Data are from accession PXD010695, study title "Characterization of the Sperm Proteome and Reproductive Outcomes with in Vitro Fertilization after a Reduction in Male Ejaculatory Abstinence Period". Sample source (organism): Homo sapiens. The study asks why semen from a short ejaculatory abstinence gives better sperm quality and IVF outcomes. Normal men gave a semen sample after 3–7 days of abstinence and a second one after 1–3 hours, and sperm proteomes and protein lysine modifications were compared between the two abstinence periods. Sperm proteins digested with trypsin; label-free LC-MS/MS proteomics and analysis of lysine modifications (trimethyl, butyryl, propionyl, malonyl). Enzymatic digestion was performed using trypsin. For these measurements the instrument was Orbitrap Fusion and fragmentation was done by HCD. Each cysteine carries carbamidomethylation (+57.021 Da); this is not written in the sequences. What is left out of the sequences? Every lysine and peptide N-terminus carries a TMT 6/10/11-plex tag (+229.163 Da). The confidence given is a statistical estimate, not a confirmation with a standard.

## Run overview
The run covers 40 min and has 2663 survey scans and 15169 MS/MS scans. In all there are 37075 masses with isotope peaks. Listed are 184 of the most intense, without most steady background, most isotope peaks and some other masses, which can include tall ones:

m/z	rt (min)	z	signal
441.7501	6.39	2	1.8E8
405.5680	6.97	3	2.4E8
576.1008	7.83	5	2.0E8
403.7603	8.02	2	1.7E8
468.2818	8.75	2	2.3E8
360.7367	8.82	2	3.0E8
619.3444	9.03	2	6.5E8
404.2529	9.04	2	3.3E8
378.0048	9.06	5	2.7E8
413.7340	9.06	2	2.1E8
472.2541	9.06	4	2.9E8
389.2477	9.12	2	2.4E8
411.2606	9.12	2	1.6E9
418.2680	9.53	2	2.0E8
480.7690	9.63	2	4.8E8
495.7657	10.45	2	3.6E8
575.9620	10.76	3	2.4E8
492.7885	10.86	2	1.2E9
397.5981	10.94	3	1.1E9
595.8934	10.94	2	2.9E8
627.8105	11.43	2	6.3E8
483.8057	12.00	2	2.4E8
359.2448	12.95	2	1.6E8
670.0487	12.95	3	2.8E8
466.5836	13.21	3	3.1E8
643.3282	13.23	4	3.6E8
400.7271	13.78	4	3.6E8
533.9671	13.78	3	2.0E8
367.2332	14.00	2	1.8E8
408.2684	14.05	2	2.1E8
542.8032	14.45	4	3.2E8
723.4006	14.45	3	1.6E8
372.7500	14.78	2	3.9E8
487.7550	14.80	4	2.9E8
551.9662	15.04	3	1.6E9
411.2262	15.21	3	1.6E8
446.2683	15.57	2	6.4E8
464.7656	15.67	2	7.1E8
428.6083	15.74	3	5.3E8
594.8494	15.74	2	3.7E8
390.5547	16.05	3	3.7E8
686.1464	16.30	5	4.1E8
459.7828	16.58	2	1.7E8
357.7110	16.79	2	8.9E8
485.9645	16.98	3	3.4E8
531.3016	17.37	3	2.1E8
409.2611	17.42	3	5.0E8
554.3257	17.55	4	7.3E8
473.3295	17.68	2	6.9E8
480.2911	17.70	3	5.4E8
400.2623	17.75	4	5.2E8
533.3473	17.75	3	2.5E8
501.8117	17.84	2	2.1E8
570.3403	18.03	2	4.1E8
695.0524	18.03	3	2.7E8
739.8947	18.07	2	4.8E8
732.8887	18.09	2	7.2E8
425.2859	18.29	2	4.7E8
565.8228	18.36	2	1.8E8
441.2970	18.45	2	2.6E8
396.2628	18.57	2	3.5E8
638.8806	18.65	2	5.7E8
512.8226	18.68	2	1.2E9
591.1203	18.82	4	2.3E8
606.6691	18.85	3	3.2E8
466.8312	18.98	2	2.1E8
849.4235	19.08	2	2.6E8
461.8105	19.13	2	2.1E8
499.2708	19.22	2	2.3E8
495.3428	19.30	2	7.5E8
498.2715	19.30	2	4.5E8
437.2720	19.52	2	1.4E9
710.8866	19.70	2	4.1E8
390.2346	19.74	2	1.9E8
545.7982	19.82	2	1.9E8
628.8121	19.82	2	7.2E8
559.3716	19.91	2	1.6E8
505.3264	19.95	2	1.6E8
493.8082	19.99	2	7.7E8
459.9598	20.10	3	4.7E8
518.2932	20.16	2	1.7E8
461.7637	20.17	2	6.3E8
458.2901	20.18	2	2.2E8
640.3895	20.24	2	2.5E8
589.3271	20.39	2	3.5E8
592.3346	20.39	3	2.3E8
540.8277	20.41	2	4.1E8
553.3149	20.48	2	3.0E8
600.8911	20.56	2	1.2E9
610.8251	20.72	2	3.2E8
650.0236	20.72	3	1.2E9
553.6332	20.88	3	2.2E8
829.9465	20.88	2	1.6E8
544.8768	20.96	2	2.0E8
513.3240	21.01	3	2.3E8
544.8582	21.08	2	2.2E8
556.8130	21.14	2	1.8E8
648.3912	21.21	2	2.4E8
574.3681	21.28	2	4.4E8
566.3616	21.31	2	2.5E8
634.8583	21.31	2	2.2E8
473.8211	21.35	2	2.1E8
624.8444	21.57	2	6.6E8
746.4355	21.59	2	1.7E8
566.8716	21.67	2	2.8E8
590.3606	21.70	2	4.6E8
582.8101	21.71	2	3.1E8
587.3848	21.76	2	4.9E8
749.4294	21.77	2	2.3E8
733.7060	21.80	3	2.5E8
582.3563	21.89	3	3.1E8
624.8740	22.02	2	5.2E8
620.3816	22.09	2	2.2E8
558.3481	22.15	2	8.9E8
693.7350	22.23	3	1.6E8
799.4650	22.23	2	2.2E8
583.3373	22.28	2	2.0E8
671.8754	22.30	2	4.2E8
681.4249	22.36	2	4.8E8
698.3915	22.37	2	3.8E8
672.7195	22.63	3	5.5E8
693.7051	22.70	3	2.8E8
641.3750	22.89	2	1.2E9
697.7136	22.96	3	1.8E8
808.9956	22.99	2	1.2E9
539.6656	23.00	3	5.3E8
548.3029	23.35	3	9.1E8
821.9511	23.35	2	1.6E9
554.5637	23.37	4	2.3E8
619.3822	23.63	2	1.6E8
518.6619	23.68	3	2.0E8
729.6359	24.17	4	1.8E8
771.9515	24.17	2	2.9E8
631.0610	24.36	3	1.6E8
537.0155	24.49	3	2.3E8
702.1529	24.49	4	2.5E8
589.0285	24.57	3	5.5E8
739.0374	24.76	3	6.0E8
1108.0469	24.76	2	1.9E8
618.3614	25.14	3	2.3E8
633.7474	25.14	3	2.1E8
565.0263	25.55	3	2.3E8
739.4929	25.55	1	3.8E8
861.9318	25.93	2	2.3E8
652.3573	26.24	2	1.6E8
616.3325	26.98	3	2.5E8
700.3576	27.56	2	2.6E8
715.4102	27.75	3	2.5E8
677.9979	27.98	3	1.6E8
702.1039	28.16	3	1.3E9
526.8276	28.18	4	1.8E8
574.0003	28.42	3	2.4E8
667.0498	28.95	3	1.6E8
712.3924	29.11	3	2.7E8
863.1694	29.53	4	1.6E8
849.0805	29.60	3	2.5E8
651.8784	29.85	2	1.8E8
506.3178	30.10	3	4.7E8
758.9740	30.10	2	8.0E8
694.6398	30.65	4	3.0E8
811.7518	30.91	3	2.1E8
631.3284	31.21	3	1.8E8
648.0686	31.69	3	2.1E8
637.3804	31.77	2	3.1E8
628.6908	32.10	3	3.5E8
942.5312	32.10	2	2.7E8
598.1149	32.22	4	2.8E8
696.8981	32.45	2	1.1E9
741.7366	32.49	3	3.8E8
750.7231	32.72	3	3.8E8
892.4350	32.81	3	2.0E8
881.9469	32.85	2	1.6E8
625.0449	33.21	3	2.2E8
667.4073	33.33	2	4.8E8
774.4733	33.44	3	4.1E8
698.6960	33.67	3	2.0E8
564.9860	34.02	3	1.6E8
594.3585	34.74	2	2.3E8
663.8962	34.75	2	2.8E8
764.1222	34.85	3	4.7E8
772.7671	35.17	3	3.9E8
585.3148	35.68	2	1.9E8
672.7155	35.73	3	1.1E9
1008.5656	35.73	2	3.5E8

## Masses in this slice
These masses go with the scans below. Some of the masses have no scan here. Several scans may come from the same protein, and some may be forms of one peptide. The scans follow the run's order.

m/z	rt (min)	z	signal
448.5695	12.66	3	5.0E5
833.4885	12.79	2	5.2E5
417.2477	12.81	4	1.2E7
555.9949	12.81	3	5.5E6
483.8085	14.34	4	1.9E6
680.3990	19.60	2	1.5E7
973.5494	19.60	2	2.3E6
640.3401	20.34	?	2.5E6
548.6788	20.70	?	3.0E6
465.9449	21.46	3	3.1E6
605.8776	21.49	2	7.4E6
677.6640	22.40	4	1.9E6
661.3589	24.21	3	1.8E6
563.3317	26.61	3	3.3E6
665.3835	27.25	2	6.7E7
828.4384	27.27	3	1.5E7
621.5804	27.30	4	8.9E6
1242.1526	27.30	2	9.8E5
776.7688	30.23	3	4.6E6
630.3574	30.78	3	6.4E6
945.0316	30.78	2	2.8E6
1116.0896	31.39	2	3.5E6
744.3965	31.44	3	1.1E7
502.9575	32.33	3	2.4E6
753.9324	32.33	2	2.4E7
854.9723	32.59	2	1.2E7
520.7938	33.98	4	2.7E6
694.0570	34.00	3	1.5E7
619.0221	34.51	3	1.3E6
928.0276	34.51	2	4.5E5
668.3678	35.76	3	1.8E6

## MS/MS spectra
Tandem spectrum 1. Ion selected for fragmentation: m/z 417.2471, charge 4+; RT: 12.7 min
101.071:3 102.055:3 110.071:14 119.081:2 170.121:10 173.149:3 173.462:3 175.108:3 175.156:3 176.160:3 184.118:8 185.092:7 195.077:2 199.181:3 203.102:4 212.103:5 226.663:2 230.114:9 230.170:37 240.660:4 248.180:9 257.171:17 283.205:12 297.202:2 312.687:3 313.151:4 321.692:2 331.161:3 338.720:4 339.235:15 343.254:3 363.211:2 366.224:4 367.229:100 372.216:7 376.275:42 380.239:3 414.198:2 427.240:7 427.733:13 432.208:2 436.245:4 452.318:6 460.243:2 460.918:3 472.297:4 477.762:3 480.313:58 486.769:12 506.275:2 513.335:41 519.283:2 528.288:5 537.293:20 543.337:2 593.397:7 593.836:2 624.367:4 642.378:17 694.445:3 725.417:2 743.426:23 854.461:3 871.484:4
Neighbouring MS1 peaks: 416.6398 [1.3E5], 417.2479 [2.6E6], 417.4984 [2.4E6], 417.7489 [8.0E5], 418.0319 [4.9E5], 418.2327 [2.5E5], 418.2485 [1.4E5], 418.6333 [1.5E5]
Assignments: 101.071 Imm-Q, 102.055 Imm-E, 110.071 Imm-H, 175.108 TT-CO internal, 184.118 b1++, 185.092 TT-H2O internal, 203.102 TT internal, 212.103 TQ-H2O internal, 230.114 TQ internal, 230.170 intact tag, 240.660 b2++, 257.171 y2++, 297.202 b3++, 312.687 y3-H2O++, 313.151 TTQ-H2O internal, 321.692 y3++, 331.161 TTQ internal, 338.720 b4-H2O++, 339.235 a1, 363.211 y4-H2O++, 367.229 b1, 372.216 y4++, 376.275 y1, 427.240 y5-H2O++, 427.733 y5-NH3++, 432.208 TTQT internal, 436.245 y5++, 452.318 a2, 477.762 y6-H2O++, 480.313 b2, 486.769 y6++, 513.335 y2, 528.288 y7-H2O++, 537.293 y7++, 593.397 b3, 593.836 y8++, 624.367 y3-H2O, 642.378 y3, 694.445 b4, 725.417 y4-H2O, 743.426 y4, 854.461 y5-NH3, 871.484 y5
Possible identities: {"HLITTQTEHK": "99%"}
From: Cysteine desulfurase (NFS1, Q9Y697)

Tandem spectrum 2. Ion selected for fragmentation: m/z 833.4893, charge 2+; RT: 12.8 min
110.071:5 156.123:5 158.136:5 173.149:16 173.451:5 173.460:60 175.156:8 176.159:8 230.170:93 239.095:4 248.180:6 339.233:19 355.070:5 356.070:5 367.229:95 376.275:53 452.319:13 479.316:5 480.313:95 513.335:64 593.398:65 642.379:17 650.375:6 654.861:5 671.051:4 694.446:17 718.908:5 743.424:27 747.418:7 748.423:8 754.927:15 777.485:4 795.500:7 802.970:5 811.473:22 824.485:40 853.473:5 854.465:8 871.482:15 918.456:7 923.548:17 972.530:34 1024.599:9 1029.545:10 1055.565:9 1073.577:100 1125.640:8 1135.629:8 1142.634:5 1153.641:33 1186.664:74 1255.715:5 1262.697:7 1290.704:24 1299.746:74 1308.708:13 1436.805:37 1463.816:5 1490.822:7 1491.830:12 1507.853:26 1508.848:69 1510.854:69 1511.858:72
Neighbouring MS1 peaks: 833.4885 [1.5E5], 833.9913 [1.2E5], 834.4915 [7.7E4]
Same neutral mass as scan 1, in a different charge state and at about the same time. Recurring here: that scan's b2, b3, b4, y1, y2, y3, y4 and y5.
Assignments: 110.071 Imm-H, 230.170 intact tag, 339.233 a1, 367.229 b1, 376.275 y1, 452.319 a2, 480.313 b2, 513.335 y2, 593.398 b3, 642.379 y3, 650.375 y9++, 694.446 b4, 743.424 y4, 777.485 b5-H2O, 795.500 b5, 824.485 parent-H2O++, 853.473 y5-H2O, 871.482 y5, 923.548 b6, 972.530 y6, 1024.599 b7, 1055.565 y7-H2O, 1073.577 y7, 1125.640 a8, 1135.629 b8-H2O, 1153.641 b8, 1186.664 y8, 1262.697 a9, 1290.704 b9, 1299.746 y9
Possible identities: {"HLITTQTEHK": "99%"}
From: Cysteine desulfurase (NFS1, Q9Y697)

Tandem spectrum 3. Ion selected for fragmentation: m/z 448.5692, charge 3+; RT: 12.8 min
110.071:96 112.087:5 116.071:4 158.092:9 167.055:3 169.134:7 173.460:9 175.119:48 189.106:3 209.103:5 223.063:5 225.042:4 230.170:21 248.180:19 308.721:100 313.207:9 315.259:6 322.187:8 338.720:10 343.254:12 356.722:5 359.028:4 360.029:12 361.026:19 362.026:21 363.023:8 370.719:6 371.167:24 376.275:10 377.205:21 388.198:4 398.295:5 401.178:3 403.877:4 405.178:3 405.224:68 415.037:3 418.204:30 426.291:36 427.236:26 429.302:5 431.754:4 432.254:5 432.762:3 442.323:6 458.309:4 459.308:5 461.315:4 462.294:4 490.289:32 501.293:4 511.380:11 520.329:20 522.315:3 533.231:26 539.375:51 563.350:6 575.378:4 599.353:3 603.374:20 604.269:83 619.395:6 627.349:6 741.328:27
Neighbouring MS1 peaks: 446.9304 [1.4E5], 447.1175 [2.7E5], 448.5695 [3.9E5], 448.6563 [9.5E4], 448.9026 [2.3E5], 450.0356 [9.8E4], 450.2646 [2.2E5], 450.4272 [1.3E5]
Assignments: 110.071 Imm-H, 112.087 Imm-R-NH3, 158.092 y1-NH3, 175.119 y1, 209.103 HA internal, 230.170 intact tag, 322.187 IHA internal, 370.719 b4++, 371.167 y6++, 377.205 b1, 401.178 y3-NH3, 418.204 y3, 426.291 b2-CH4SO, 427.236 parent-CH4SO+++, 462.294 a2, 490.289 b2, 533.231 y4, 539.375 b3-CH4SO, 575.378 a3, 603.374 b3, 604.269 y5, 741.328 y6
Possible identities: {"M[+15.9949]LIHADQDR": "99%"}
From: Coatomer subunit beta (COPB1, P53618)

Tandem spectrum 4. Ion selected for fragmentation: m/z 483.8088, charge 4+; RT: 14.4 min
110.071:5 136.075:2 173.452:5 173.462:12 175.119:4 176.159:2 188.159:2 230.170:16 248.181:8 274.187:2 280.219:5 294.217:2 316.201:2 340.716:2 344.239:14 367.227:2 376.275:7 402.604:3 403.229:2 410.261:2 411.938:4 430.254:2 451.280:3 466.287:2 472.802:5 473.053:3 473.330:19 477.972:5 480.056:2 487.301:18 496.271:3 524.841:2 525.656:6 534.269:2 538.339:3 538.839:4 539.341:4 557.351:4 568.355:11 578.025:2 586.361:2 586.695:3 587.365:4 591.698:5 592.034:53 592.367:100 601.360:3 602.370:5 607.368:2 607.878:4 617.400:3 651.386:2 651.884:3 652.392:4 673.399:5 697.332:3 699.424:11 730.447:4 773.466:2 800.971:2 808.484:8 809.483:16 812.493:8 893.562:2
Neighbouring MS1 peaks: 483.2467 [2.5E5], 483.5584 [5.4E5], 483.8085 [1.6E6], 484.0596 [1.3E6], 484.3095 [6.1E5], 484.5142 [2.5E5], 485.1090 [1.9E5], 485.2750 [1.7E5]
Assignments: 230.170 intact tag, 294.217 b1++, 376.275 y1, 410.261 b3++, 411.938 b5+++, 430.254 b4-NH3++, 473.330 y2, 487.301 b7+++, 557.351 y6++, 602.370 y3, 607.878 y7++, 617.400 b5++, 673.399 y8++, 699.424 y4, 730.447 b7++
Possible identities: {"KMTGKPEPK": "99%"}
From: 5'-nucleotidase domain-containing protein 1 (NT5DC1, Q5TFE4)

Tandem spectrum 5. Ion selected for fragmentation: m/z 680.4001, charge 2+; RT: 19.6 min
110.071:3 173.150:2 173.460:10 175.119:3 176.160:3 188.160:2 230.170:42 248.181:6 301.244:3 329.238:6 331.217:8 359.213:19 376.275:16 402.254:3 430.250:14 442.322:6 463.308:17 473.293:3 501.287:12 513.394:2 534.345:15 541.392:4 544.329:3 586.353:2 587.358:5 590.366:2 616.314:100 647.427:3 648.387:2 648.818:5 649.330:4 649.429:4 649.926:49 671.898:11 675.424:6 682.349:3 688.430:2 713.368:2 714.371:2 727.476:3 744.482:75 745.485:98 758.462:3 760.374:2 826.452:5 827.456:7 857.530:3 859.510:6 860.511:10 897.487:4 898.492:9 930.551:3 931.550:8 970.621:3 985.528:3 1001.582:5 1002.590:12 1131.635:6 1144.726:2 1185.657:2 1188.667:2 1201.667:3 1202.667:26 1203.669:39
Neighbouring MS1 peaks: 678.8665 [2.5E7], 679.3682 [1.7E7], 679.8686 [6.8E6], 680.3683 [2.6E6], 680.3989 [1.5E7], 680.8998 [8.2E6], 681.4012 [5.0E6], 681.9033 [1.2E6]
Assignments: 230.170 intact tag, 331.217 a1, 359.213 b1, 376.275 y1, 402.254 a2, 430.250 b2, 463.308 y2, 473.293 a3, 501.287 b3, 534.345 y3, 616.314 b4, 647.427 y4, 713.368 b5, 744.482 y5, 826.452 b6, 859.510 y6, 897.487 b7, 930.551 y7, 1001.582 y8
Possible identities: {"EAADPLASK": "99%"}
From: Coatomer subunit beta (COPB1, P53618)

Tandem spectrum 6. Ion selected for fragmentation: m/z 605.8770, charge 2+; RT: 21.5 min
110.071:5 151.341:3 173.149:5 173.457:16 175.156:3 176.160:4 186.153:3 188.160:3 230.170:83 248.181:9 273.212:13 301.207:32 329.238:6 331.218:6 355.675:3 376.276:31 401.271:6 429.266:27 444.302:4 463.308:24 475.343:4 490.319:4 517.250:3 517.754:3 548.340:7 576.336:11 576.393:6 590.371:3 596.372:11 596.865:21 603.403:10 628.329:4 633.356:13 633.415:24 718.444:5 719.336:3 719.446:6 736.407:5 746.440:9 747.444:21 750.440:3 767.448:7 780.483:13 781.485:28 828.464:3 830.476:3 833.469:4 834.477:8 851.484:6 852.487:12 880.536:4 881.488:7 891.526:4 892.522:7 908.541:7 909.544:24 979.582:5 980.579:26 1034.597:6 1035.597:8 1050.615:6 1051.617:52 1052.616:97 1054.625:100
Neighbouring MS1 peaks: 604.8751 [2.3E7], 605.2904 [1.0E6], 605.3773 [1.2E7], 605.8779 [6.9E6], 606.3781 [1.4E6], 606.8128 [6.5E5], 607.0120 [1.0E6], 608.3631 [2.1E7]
Assignments: 230.170 intact tag, 273.212 a1, 301.207 b1, 376.276 y1, 401.271 a2, 429.266 b2, 463.308 y2, 548.340 a3, 576.336 b3, 576.393 y3, 633.356 b4, 633.415 y4, 718.444 a5, 719.446 a5 isotope, 746.440 b5, 747.444 b5 isotope, 780.483 y5, 781.485 y5 isotope, 833.469 b6, 834.477 b6 isotope, 908.541 y6, 909.544 y6 isotope
Possible identities: {"AQFGISK selected as M+2": "99%"}
From: Thioredoxin domain-containing protein 3 (NME8, Q8N427)

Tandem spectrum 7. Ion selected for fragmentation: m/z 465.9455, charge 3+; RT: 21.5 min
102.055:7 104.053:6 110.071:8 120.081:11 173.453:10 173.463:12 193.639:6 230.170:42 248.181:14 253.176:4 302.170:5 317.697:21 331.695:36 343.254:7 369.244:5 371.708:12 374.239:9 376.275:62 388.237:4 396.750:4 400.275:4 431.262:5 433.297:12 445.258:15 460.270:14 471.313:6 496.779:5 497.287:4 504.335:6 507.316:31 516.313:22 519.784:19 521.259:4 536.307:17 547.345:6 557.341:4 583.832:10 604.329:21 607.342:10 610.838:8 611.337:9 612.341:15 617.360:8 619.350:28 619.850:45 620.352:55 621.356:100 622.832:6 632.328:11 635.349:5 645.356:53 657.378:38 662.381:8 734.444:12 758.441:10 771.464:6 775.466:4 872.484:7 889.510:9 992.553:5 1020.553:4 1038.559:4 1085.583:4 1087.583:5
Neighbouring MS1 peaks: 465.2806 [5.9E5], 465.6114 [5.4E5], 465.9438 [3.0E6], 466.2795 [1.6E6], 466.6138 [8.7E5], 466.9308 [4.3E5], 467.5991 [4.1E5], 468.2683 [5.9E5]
Assignments: 102.055 Imm-E, 104.053 Imm-M, 120.081 Imm-F, 193.639 b1++, 230.170 intact tag, 331.695 b3++, 376.275 y1, 388.237 b4++, 445.258 b5++, 460.270 parent-NH3+++, 496.779 y6-H2O++, 507.316 y2, 516.313 b2-NH3, 604.329 y3-NH3, 621.356 y3, 645.356 b3-NH3, 662.381 b3, 734.444 y4, 758.441 b4-NH3, 775.466 b4, 872.484 b5-NH3, 889.510 b5, 992.553 a6, 1020.553 b6
Possible identities: {"RFEINMK": "99%"}
From: Cation channel sperm-associated targeting subunit tau (C2CD6, Q53TS8)

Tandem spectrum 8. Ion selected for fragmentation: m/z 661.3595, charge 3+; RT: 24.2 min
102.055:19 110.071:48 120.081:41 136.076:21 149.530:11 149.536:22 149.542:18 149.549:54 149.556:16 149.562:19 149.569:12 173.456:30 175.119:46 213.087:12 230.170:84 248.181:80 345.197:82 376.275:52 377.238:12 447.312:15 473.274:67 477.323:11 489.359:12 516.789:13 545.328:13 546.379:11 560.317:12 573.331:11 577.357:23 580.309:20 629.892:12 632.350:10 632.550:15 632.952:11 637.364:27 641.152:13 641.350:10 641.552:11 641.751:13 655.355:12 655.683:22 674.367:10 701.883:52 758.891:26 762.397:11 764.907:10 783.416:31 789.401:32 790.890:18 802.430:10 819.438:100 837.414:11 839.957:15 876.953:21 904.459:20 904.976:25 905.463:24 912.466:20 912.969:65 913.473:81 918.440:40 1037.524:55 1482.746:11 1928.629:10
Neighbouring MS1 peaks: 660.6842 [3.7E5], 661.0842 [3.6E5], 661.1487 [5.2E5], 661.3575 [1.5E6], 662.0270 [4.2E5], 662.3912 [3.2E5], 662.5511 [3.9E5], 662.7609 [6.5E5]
Assignments: 102.055 Imm-E, 136.076 Imm-Y, 175.119 y1, 230.170 intact tag, 345.197 b1, 473.274 b4++, 516.789 b5++, 573.331 b6++, 580.309 y4, 637.364 b7++, 655.355 parent-H2O+++, 655.683 parent-NH3+++, 701.883 b8++, 783.416 b9++, 819.438 y11++, 837.414 y6, 839.957 b10++, 1037.524 y8
Possible identities: {"N[+0.9840]KQDSLQEYLER": "99%"}
From: Thioredoxin domain-containing protein 3 (NME8, Q8N427)

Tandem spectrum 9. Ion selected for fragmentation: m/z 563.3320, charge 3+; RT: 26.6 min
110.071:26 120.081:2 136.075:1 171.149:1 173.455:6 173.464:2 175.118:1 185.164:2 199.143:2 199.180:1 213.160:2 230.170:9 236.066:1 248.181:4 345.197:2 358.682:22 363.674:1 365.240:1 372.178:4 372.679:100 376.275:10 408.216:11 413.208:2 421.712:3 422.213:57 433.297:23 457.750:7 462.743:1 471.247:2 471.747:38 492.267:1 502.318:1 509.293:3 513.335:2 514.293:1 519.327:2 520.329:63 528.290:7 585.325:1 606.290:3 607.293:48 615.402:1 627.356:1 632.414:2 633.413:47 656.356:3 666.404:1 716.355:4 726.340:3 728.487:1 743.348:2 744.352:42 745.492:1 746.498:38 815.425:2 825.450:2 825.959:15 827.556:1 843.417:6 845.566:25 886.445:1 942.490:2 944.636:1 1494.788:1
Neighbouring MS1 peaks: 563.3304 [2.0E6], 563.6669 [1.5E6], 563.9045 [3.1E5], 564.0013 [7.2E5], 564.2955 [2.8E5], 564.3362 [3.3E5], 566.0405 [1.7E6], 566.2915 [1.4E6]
Assignments: 110.071 Imm-H, 120.081 Imm-F, 171.149 VV-CO internal, 185.164 VL-CO internal, 199.143 VV internal, 213.160 VL internal, 230.170 intact tag, 345.197 b1, 363.674 b4-H2O++, 365.240 y5-NH3++, 372.679 b4++, 376.275 y1, 413.208 b5-H2O++, 422.213 b5++, 433.297 y2, 462.743 b6-H2O++, 471.747 b6++, 492.267 b2, 502.318 y3-H2O, 520.329 y3, 528.290 b7++, 607.293 b3, 615.402 y4-H2O, 633.413 y4, 716.355 a4, 726.340 b4-H2O, 728.487 y5-H2O, 744.352 b4, 746.498 y5, 815.425 a5, 827.556 y6-H2O, 843.417 b5, 845.566 y6, 942.490 b6, 944.636 y7
Possible identities: {"DFDHVVLLSGK": "99%"}
From: Disintegrin and metalloproteinase domain-containing protein 7 (ADAM7, Q9H2U9)

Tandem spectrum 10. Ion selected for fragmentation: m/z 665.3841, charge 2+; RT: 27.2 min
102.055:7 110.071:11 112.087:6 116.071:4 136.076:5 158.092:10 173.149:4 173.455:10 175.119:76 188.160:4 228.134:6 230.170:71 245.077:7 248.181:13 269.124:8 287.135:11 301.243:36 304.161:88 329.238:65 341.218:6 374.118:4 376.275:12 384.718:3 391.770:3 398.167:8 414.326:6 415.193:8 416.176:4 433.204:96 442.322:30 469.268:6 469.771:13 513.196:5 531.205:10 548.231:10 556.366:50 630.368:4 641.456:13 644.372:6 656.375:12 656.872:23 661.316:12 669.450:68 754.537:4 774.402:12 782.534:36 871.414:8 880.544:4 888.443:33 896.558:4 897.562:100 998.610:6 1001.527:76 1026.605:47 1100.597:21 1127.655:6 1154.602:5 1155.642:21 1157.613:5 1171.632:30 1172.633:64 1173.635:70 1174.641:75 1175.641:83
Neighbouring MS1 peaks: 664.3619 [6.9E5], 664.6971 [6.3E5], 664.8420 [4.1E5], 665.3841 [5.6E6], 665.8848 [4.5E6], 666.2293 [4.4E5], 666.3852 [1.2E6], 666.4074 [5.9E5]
Assignments: 102.055 Imm-E, 112.087 Imm-R-NH3, 158.092 y1-NH3, 175.119 y1, 228.134 IN internal, 230.170 intact tag, 245.077 DE internal, 287.135 y2-NH3, 301.243 a1, 304.161 y2, 329.238 b1, 341.218 INL internal, 374.118 DEE internal, 414.326 a2, 415.193 y3-H2O, 416.176 y3-NH3, 433.204 y3, 442.322 b2, 531.205 y4-NH3, 548.231 y4, 556.366 b3, 641.456 a4, 656.375 parent-H2O++, 656.872 parent-NH3++, 661.316 y5, 669.450 b4, 754.537 a5, 774.402 y6, 782.534 b5, 871.414 y7-NH3, 888.443 y7, 897.562 b6, 998.610 a7, 1001.527 y8, 1026.605 b7, 1127.655 a8, 1155.642 b8
Possible identities: {"VINLIDEER": "99%"}
From: Thioredoxin domain-containing protein 3 (NME8, Q8N427)

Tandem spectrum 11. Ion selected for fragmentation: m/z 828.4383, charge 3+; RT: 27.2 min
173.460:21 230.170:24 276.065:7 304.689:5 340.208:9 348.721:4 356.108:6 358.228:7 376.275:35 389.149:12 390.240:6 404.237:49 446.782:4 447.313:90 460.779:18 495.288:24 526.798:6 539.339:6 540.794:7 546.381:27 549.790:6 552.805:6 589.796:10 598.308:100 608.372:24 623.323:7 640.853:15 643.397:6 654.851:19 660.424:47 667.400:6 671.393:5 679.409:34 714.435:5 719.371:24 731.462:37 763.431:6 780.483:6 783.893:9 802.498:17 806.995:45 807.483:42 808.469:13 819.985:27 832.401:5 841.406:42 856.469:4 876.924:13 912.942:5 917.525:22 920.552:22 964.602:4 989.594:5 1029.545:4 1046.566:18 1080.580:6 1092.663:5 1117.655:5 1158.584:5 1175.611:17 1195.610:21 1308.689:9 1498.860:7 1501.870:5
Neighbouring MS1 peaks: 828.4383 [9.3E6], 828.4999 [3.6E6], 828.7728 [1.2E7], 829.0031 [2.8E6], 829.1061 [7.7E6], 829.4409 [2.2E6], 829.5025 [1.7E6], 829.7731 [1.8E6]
Assignments: 230.170 intact tag, 276.065 CD internal, 304.689 b3++, 340.208 b4++, 358.228 b1, 376.275 y1, 389.149 LCD internal, 404.237 b5++, 447.313 y2, 460.779 b6++, 495.288 b2, 540.794 b7++, 546.381 y3, 589.796 b8-NH3++, 598.308 b8++, 608.372 b3, 643.397 y4-NH3, 654.851 b9++, 660.424 y4, 679.409 b4, 714.435 y5-NH3, 719.371 b10++, 731.462 y5, 783.893 b11++, 802.498 y6, 832.401 b12-H2O++, 841.406 b12++, 876.924 b13++, 917.525 y7, 920.552 b6, 1029.545 y8-NH3, 1046.566 y8, 1080.580 b7, 1158.584 y9-NH3, 1175.611 y9, 1195.610 b8, 1308.689 b9
Possible identities: {"QHLAQLCDIEEDAANVAK": "99%"}
From: Thioredoxin domain-containing protein 3 (NME8, Q8N427)

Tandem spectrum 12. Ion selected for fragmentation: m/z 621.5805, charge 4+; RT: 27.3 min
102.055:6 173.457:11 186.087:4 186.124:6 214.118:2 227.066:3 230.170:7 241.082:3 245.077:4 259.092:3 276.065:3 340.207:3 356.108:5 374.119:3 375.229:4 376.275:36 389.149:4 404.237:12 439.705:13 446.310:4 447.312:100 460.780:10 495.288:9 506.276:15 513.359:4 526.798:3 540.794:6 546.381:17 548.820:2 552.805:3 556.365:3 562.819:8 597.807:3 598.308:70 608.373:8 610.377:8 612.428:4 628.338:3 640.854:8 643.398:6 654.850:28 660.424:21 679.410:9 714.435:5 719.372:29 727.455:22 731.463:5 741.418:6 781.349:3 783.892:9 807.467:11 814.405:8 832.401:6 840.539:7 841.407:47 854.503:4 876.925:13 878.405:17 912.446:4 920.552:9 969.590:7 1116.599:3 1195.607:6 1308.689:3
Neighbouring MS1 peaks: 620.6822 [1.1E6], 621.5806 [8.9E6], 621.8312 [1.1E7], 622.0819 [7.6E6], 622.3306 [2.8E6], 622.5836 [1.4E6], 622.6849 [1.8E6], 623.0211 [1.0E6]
Same neutral mass as scan 11, at another charge and at about the same time. The peaks in common include that scan's b11++, b12++, b13++, y1, y2, y3, y4 and y5.
Assignments: 102.055 Imm-E, 186.087 AN internal, 186.124 NV-CO internal, 214.118 NV internal, 227.066 ED-H2O internal, 230.170 intact tag, 241.082 EE-H2O internal, 245.077 ED internal, 259.092 EE internal, 276.065 CD internal, 340.207 b4++, 356.108 EED-H2O internal, 374.119 EED internal, 376.275 y1, 389.149 LCD internal, 404.237 b5++, 447.312 y2, 460.780 b6++, 495.288 b2, 540.794 b7++, 546.381 y3, 598.308 b8++, 608.373 b3, 643.398 y4-NH3, 654.850 b9++, 660.424 y4, 679.410 b4, 714.435 y5-NH3, 719.372 b10++, 731.463 y5, 783.892 b11++, 807.467 b5, 832.401 b12-H2O++, 841.407 b12++, 876.925 b13++, 912.446 b14++, 920.552 b6, 1195.607 b8, 1308.689 b9
Possible identities: {"QHLAQLCDIEEDAANVAK": "98%"}
From: Thioredoxin domain-containing protein 3 (NME8, Q8N427)

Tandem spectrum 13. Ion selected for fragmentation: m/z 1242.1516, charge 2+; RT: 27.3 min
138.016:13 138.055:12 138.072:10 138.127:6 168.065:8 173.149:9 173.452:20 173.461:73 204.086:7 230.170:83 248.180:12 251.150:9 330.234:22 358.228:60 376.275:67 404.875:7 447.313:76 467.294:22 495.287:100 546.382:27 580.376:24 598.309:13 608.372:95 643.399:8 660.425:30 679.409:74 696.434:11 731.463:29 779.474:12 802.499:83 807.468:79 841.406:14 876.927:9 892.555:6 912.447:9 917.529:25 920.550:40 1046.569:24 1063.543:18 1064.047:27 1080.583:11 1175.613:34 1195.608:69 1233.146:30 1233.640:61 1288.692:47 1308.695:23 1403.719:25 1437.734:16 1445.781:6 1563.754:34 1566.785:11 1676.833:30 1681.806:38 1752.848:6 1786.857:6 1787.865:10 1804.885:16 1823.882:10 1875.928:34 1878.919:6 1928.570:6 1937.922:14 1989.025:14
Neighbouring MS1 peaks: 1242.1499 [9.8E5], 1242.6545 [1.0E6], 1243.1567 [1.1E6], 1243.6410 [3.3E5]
Same neutral mass as scan 12, in a different charge state and at about the same time. Shared peaks include scan 12's b12++, b13++, b14++, y1, y2, y3, y4 and y5.
Assignments: 230.170 intact tag, 251.150 HL internal, 330.234 a1, 358.228 b1, 376.275 y1, 447.313 y2, 467.294 a2, 495.287 b2, 546.382 y3, 580.376 a3, 608.372 b3, 643.399 y4-NH3, 660.425 y4, 679.409 b4, 731.463 y5, 779.474 a5, 802.499 y6, 807.468 b5, 841.406 b12++, 876.927 b13++, 892.555 a6, 912.447 b14++, 917.529 y7, 920.550 b6, 1046.569 y8, 1063.543 y17++, 1064.047 y17++ isotope, 1080.583 b7, 1175.613 y9, 1195.608 b8, 1233.146 parent-H2O++, 1233.640 parent-NH3++, 1288.692 y10, 1308.695 b9, 1403.719 y11, 1437.734 b10, 1563.754 y12, 1566.785 b11, 1676.833 y13, 1681.806 b12, 1752.848 b13, 1787.865 y14-NH3, 1804.885 y14, 1823.882 b14, 1875.928 y15, 1937.922 b15, 1989.025 y16
Possible identities: {"QHLAQLCDIEEDAANVAK": "99%"}
From: Thioredoxin domain-containing protein 3 (NME8, Q8N427)

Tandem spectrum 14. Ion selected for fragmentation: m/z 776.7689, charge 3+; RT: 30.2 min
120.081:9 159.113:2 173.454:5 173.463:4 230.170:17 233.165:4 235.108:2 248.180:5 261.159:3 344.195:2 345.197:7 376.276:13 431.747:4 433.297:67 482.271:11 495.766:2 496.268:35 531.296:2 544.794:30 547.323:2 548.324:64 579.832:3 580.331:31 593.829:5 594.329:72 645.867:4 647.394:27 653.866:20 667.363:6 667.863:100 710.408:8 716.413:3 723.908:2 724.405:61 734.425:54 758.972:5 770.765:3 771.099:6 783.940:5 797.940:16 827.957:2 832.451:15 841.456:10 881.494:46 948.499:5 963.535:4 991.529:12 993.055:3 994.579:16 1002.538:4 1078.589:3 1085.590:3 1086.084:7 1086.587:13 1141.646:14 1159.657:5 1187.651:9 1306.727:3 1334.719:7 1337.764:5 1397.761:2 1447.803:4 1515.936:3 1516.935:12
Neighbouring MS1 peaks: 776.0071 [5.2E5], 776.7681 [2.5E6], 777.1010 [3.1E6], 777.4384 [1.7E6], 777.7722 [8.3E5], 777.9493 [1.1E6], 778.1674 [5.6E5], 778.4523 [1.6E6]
Assignments: 120.081 Imm-F, 230.170 intact tag, 233.165 FL-CO internal, 235.108 FS internal, 261.159 FL internal, 344.195 PVF internal, 345.197 b1, 376.276 y1, 431.747 b3++, 433.297 y2, 496.268 b4++, 531.296 y3-NH3, 544.794 b5++, 548.324 y3, 594.329 b6++, 647.394 y4, 667.863 b7++, 716.413 y5-H2O, 724.405 b8++, 734.425 y5, 770.765 parent-H2O+++, 771.099 parent-NH3+++, 797.940 b9++, 832.451 b10-H2O++, 841.456 b10++, 881.494 y6, 948.499 b12++, 963.535 a4, 991.529 b4, 994.579 y7, 1141.646 y8, 1159.657 a6, 1187.651 b6, 1306.727 a7, 1334.719 b7, 1337.764 y10, 1447.803 b8
Possible identities: {"DKCEPVFLFSVN[+0.9840]GK": "99%"}
From: Thioredoxin domain-containing protein 3 (NME8, Q8N427)

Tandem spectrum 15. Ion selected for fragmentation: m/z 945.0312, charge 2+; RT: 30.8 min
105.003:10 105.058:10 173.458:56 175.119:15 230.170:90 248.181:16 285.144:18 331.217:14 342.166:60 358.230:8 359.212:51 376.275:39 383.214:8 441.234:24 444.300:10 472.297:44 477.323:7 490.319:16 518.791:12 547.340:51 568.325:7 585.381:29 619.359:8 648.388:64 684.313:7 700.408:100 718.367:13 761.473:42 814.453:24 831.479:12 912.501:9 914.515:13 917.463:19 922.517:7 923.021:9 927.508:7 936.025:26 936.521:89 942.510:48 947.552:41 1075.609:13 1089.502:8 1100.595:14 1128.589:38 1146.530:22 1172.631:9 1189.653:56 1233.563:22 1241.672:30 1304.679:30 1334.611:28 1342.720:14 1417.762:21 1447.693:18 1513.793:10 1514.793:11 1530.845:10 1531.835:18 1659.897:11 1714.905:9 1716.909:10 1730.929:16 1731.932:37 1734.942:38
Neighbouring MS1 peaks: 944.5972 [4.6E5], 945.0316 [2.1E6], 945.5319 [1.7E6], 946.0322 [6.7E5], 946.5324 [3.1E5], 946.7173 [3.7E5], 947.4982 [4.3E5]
Assignments: 230.170 intact tag, 331.217 a1, 359.212 b1, 376.275 y1, 444.300 a2, 472.297 b2, 490.319 y2, 547.340 y3, 585.381 b3, 648.388 y4, 700.408 b4, 761.473 y5, 814.453 b5, 914.515 a6, 936.025 parent-H2O++, 936.521 parent-NH3++, 942.510 b6, 947.552 y6, 1075.609 y7, 1100.595 a7, 1128.589 b7, 1172.631 y8-NH3, 1189.653 y8, 1241.672 b8, 1304.679 y9, 1342.720 b9, 1417.762 y10, 1513.793 b11, 1514.793 b11 isotope, 1530.845 y11, 1531.835 y11 isotope
Possible identities: {"ELLDNQWLTGNK": "99%"}
From: Serine/threonine-protein kinase 33 (STK33, Q9BYT3)

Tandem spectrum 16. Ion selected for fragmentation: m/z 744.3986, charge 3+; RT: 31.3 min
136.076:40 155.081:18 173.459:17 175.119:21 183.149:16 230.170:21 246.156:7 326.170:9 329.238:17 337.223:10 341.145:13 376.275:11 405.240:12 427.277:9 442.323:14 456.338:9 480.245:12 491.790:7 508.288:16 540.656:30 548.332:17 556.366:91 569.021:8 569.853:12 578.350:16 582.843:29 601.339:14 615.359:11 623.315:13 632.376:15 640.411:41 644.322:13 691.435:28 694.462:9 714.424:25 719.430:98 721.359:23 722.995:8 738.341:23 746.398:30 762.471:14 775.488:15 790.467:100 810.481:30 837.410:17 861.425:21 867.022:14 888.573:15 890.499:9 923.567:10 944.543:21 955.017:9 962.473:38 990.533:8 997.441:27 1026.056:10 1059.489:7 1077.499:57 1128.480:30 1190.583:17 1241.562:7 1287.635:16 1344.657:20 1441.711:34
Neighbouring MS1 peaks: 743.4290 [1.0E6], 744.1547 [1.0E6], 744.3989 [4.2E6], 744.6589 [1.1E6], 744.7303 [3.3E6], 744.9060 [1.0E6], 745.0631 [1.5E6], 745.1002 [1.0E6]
Assignments: 136.076 Imm-Y, 155.081 PG internal, 175.119 y1, 230.170 intact tag, 246.156 y2, 326.170 PLD internal, 329.238 b1, 442.323 b2, 480.245 PGPLD internal, 556.366 b3, 615.359 y5, 644.322 y11++, 691.435 a4, 719.430 b4, 721.359 y13++, 746.398 y6, 762.471 a5, 790.467 b5, 861.425 y7, 944.543 b7, 962.473 y8, 1059.489 y9-H2O, 1077.499 y9, 1190.583 y10, 1287.635 y11, 1344.657 y12, 1441.711 y13
Possible identities: {"VLNYAPGPLDTDMQQLAR": "99%"}
From: Sepiapterin reductase (SPR, P35270)
Apparently also in the isolation window: IIHTDIKPENILMCVDDAYVR/4 at m/z 744.16, with 456.338 b2, 508.288 y4, 623.315 y5, 738.341 y6, 837.410 y7, 997.441 y8, 1128.480 y9, 1241.562 y10

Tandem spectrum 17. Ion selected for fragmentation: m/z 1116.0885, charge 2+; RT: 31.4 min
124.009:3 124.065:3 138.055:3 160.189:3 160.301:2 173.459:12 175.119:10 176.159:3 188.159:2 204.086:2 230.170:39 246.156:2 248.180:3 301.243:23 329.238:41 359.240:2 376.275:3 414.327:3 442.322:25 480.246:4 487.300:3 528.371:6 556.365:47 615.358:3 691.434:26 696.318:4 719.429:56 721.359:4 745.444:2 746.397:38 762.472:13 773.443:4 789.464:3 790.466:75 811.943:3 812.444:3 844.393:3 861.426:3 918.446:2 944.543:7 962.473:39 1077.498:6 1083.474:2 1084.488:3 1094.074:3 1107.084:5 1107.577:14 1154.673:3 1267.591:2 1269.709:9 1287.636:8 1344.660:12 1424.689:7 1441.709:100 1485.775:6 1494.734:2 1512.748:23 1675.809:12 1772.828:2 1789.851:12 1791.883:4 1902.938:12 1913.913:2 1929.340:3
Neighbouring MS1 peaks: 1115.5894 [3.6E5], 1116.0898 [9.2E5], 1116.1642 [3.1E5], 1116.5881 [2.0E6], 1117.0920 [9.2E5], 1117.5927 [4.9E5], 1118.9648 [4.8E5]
Same neutral mass as scan 16, at another charge and at about the same time. The peaks in common include scan 16's y6, y7, y8, y9, y11, y12, y13 and y13++.
Assignments: 175.119 y1, 230.170 intact tag, 246.156 y2, 301.243 a1, 329.238 b1, 359.240 y3, 414.327 a2, 442.322 b2, 480.246 PGPLD internal, 487.300 y4, 528.371 a3, 556.365 b3, 615.358 y5, 691.434 a4, 719.429 b4, 721.359 y13++, 746.397 y6, 762.472 a5, 773.443 b5-NH3, 790.466 b5, 844.393 y7-NH3, 861.426 y7, 944.543 b7, 962.473 y8, 1077.498 y9, 1107.084 parent-H2O++, 1107.577 parent-NH3++, 1154.673 b9, 1269.709 b10, 1287.636 y11, 1344.660 y12, 1424.689 y13-NH3, 1441.709 y13, 1485.775 b12, 1494.734 y14-H2O, 1512.748 y14, 1675.809 y15, 1772.828 y16-NH3, 1789.851 y16, 1902.938 y17
Possible identities: {"VLNYAPGPLDTDMQQLAR": "99%"}
From: Sepiapterin reductase (SPR, P35270)

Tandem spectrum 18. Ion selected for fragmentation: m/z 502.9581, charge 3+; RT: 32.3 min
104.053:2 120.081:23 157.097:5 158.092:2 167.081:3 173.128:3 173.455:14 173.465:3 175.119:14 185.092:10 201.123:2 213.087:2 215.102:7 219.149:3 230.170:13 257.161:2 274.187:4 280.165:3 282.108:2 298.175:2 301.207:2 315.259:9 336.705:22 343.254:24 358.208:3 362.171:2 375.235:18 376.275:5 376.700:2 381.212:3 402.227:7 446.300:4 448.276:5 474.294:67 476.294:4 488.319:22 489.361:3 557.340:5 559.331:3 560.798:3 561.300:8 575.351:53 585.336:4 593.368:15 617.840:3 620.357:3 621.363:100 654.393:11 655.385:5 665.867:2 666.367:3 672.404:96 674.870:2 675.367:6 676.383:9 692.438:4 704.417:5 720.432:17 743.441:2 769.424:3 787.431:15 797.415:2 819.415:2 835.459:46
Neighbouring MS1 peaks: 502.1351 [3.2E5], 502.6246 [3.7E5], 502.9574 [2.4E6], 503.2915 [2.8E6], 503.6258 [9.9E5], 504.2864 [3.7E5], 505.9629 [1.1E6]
Assignments: 104.053 Imm-M, 120.081 Imm-F, 157.097 PS-CO internal, 158.092 y1-NH3, 167.081 PS-H2O internal, 173.128 SL-CO internal, 175.119 y1, 185.092 PS internal, 201.123 SL internal, 213.087 DP internal, 215.102 VD internal, 230.170 intact tag, 257.161 y2-NH3, 274.187 y2, 280.165 PSL-H2O internal, 298.175 PSL internal, 315.259 a1, 336.705 y6++, 343.254 b1, 358.208 y3-NH3, 362.171 FVD internal, 375.235 y3, 446.300 a2, 474.294 b2, 488.319 y4, 557.340 y5-H2O, 575.351 y5, 593.368 a3, 621.363 b3, 654.393 y6-H2O, 672.404 y6, 692.438 a4, 720.432 b4, 769.424 y7-H2O, 787.431 y7, 835.459 b5
Possible identities: {"IMFVDPSLTVR": "99%"}
From: Anterior gradient protein 2 homolog (AGR2, O95994) (or a close relative)

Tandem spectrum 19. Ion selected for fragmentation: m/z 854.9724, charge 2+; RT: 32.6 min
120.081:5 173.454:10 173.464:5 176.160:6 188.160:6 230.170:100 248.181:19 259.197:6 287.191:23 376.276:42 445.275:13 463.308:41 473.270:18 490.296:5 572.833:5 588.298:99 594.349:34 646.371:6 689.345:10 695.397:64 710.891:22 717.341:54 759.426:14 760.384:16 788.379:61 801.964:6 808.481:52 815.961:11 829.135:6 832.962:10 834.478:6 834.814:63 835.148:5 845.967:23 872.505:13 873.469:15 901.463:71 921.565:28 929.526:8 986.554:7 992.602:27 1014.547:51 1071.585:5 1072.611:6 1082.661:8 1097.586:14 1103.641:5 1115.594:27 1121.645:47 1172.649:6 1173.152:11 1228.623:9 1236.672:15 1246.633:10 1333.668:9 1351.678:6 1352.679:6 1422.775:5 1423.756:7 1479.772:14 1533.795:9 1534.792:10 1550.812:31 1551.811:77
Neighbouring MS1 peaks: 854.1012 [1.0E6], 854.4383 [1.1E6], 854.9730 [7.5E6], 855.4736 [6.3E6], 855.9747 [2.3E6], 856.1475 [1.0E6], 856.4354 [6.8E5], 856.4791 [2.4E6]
Assignments: 230.170 intact tag, 259.197 a1, 287.191 b1, 376.276 y1, 445.275 a2, 463.308 y2, 473.270 b2, 588.298 b3, 594.349 y3, 689.345 a4, 695.397 y4, 717.341 b4, 760.384 a5, 788.379 b5, 808.481 y5, 845.967 parent-H2O++, 873.469 a6, 901.463 b6, 921.565 y6, 986.554 a7, 992.602 y7, 1014.547 b7, 1097.586 b8-H2O, 1103.641 y8-H2O, 1115.594 b8, 1121.645 y8, 1228.623 b9-H2O, 1236.672 y9, 1246.633 b9, 1333.668 b10
Possible identities: {"GWDEALLTMSK": "99%"}
From: Peptidyl-prolyl cis-trans isomerase FKBP3 (FKBP3, Q00688)

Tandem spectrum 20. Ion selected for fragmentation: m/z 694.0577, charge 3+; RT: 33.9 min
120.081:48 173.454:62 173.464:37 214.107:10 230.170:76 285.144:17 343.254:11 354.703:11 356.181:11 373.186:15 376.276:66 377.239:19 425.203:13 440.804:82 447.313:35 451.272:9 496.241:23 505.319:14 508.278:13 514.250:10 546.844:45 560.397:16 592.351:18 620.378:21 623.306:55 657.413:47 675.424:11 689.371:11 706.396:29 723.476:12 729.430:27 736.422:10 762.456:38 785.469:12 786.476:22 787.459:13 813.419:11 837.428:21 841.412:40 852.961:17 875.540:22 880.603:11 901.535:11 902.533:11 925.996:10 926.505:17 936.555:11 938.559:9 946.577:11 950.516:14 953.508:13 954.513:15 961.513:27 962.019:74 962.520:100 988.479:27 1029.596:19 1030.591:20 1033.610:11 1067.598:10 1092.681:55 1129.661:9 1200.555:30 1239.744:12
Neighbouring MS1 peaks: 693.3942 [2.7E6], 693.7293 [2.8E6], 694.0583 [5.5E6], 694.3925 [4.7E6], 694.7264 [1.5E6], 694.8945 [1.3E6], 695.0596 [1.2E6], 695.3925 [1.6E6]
Assignments: 120.081 Imm-F, 230.170 intact tag, 376.276 y1, 377.239 b1, 440.804 y3++, 508.278 b2, 546.844 y5++, 620.378 y6++, 623.306 b3, 729.430 y8++, 813.419 a5, 841.412 b5, 880.603 y3, 988.479 b6, 1092.681 y5, 1200.555 b8, 1239.744 y6
Possible identities: {"FMDAFFPDFKK": "99%"}
From: Thioredoxin domain-containing protein 3 (NME8, Q8N427)

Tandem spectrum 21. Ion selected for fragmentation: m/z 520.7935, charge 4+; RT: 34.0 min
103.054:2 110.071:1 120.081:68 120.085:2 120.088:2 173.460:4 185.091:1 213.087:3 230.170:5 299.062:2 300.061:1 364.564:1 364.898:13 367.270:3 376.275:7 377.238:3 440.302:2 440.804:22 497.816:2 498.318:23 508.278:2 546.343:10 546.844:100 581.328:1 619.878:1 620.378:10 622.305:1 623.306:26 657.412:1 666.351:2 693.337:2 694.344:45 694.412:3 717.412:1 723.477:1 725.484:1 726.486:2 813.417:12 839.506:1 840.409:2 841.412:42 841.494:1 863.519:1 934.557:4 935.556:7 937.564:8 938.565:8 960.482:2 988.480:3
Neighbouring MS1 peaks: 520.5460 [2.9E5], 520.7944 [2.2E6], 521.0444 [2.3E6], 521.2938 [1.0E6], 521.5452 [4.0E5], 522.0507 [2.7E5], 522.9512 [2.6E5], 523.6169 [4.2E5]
The same neutral mass as scan 20, in a different charge state and at about the same time. The peaks in common include scan 20's b2, b3, b5, b6, y1, y3++, y5++ and y6++.
Assignments: 120.081 Imm-F, 185.091 PD-CO internal, 213.087 PD internal, 230.170 intact tag, 364.898 y5+++, 367.270 y2++, 376.275 y1, 377.238 b1, 440.804 y3++, 498.318 y4++, 508.278 b2, 546.844 y5++, 620.378 y6++, 623.306 b3, 666.351 a4, 694.344 b4, 717.412 PDFK internal, 813.417 a5, 841.412 b5, 960.482 a6, 988.480 b6
Possible identities: {"FMDAFFPDFKK": "99%"}
From: Thioredoxin domain-containing protein 3 (NME8, Q8N427)

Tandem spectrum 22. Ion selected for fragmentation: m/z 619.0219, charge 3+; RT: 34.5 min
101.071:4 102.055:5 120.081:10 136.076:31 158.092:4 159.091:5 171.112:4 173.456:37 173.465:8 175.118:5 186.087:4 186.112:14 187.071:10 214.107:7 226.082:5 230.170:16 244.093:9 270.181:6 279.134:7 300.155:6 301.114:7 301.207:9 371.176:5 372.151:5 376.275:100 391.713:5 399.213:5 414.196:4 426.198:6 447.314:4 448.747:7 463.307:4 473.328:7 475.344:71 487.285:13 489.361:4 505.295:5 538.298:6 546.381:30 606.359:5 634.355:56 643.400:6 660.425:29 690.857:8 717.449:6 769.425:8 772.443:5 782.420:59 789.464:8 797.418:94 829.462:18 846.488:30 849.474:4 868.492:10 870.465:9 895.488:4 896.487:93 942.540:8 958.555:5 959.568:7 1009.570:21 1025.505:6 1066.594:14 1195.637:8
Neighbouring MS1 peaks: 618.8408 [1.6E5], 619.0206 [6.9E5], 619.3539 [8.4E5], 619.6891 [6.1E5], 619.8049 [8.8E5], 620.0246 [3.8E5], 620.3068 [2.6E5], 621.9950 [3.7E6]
Assignments: 102.055 Imm-E, 120.081 Imm-F, 136.076 Imm-Y, 158.092 NA-CO internal, 159.091 Imm-W, 171.112 LG internal, 186.087 NA internal, 187.071 GE internal, 226.082 EN-H2O internal, 230.170 intact tag, 244.093 EN internal, 270.181 VLG internal, 300.155 LGE internal, 301.114 GEN internal, 301.207 b1, 372.151 GENA internal, 376.275 y1, 414.196 LGEN internal, 475.344 y2, 487.285 b2, 546.381 y3, 606.359 a3, 634.355 b3, 643.400 y4-NH3, 660.425 y4, 769.425 a4, 772.443 y5-NH3, 789.464 y5, 797.418 b4, 829.462 y6-NH3, 846.488 y6, 868.492 a5, 896.487 b5, 942.540 y7-NH3, 959.568 y7, 1009.570 b6, 1066.594 b7, 1195.637 b8
Possible identities: {"AWFYVLGENAVK": "99%"}
From: WD repeat-containing protein 19 (WDR19, Q8NEZ3)

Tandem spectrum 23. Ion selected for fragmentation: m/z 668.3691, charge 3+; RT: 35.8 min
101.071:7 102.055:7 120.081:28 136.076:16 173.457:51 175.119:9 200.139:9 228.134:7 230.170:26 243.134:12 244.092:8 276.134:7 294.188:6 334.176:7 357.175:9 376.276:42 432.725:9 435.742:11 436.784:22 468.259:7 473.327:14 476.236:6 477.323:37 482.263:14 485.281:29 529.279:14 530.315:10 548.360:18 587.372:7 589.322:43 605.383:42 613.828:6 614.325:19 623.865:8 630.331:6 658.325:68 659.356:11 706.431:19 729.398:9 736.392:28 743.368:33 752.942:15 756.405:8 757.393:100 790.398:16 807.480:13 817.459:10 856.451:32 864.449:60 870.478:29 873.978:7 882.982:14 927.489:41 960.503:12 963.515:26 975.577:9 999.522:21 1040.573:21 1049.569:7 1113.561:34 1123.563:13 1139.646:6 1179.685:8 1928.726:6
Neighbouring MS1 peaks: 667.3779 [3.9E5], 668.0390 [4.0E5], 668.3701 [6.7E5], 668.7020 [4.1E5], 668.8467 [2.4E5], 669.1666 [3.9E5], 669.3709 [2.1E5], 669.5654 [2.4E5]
Assignments: 101.071 Imm-Q, 102.055 Imm-E, 120.081 Imm-F, 175.119 y1, 230.170 intact tag, 468.259 y4-NH3, 476.236 b2, 485.281 y4, 589.322 b3, 614.325 y5, 736.392 b4, 743.368 y6, 856.451 y7, 864.449 b5, 927.489 y8, 963.515 b6, 1040.573 y9, 1139.646 y10
Possible identities: {"DMLFQVLALEEPNVR": "99%"}
From: Sepiapterin reductase (SPR, P35270)

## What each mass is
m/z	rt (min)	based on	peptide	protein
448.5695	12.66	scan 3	M[+15.9949]LIHADQDR	COPB1
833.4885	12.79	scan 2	HLITTQTEHK	NFS1
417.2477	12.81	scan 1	HLITTQTEHK	NFS1
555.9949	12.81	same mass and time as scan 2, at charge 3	HLITTQTEHK	NFS1
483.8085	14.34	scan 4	KMTGKPEPK	NT5DC1
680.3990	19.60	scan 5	EAADPLASK	COPB1
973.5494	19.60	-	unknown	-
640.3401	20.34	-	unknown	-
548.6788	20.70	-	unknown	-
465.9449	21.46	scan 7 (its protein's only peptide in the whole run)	RFEINMK	C2CD6 (rests on one peptide)
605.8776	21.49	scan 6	AQFGISK selected as M+2	NME8
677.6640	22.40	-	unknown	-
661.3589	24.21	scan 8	N[+0.9840]KQDSLQEYLER	NME8
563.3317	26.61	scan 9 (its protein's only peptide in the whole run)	DFDHVVLLSGK	ADAM7 (rests on one peptide)
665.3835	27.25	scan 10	VINLIDEER	NME8
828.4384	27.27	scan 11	QHLAQLCDIEEDAANVAK	NME8
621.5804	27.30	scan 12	QHLAQLCDIEEDAANVAK	NME8
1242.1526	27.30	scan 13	QHLAQLCDIEEDAANVAK	NME8
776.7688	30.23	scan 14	DKCEPVFLFSVN[+0.9840]GK	NME8
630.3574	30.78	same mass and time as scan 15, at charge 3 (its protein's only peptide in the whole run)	ELLDNQWLTGNK	STK33 (rests on one peptide)
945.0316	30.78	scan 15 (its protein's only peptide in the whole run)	ELLDNQWLTGNK	STK33 (rests on one peptide)
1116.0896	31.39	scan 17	VLNYAPGPLDTDMQQLAR	SPR
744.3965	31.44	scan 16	VLNYAPGPLDTDMQQLAR	SPR
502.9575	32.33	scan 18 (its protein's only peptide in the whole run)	IMFVDPSLTVR	AGR2 (or a close relative) (rests on one peptide)
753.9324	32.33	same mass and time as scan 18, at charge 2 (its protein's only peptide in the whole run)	IMFVDPSLTVR	AGR2 (or a close relative) (rests on one peptide)
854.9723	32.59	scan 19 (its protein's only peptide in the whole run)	GWDEALLTMSK	FKBP3 (rests on one peptide)
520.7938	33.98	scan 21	FMDAFFPDFKK	NME8
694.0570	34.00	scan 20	FMDAFFPDFKK	NME8
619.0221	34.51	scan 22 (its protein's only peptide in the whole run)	AWFYVLGENAVK	WDR19 (rests on one peptide)
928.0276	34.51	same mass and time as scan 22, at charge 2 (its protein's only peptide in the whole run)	AWFYVLGENAVK	WDR19 (rests on one peptide)
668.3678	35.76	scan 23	DMLFQVLALEEPNVR	SPR

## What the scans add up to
- Scans 3 and 5: 2 peptides of Coatomer subunit beta (COPB1, P53618). These scans cover residues 196-204 and 704-712 of its 953 residues.
- Scans 6, 8, 10, 11, 12, 13, 14, 20 and 21: 6 peptides of Thioredoxin domain-containing protein 3 (NME8, Q8N427). These scans cover residues 80-93, 110-118, 269-309 and 554-560 of its 588 residues.
- Scans 16, 17 and 23: 2 peptides of Sepiapterin reductase (SPR, P35270). These scans cover residues 178-210 of its 261 residues.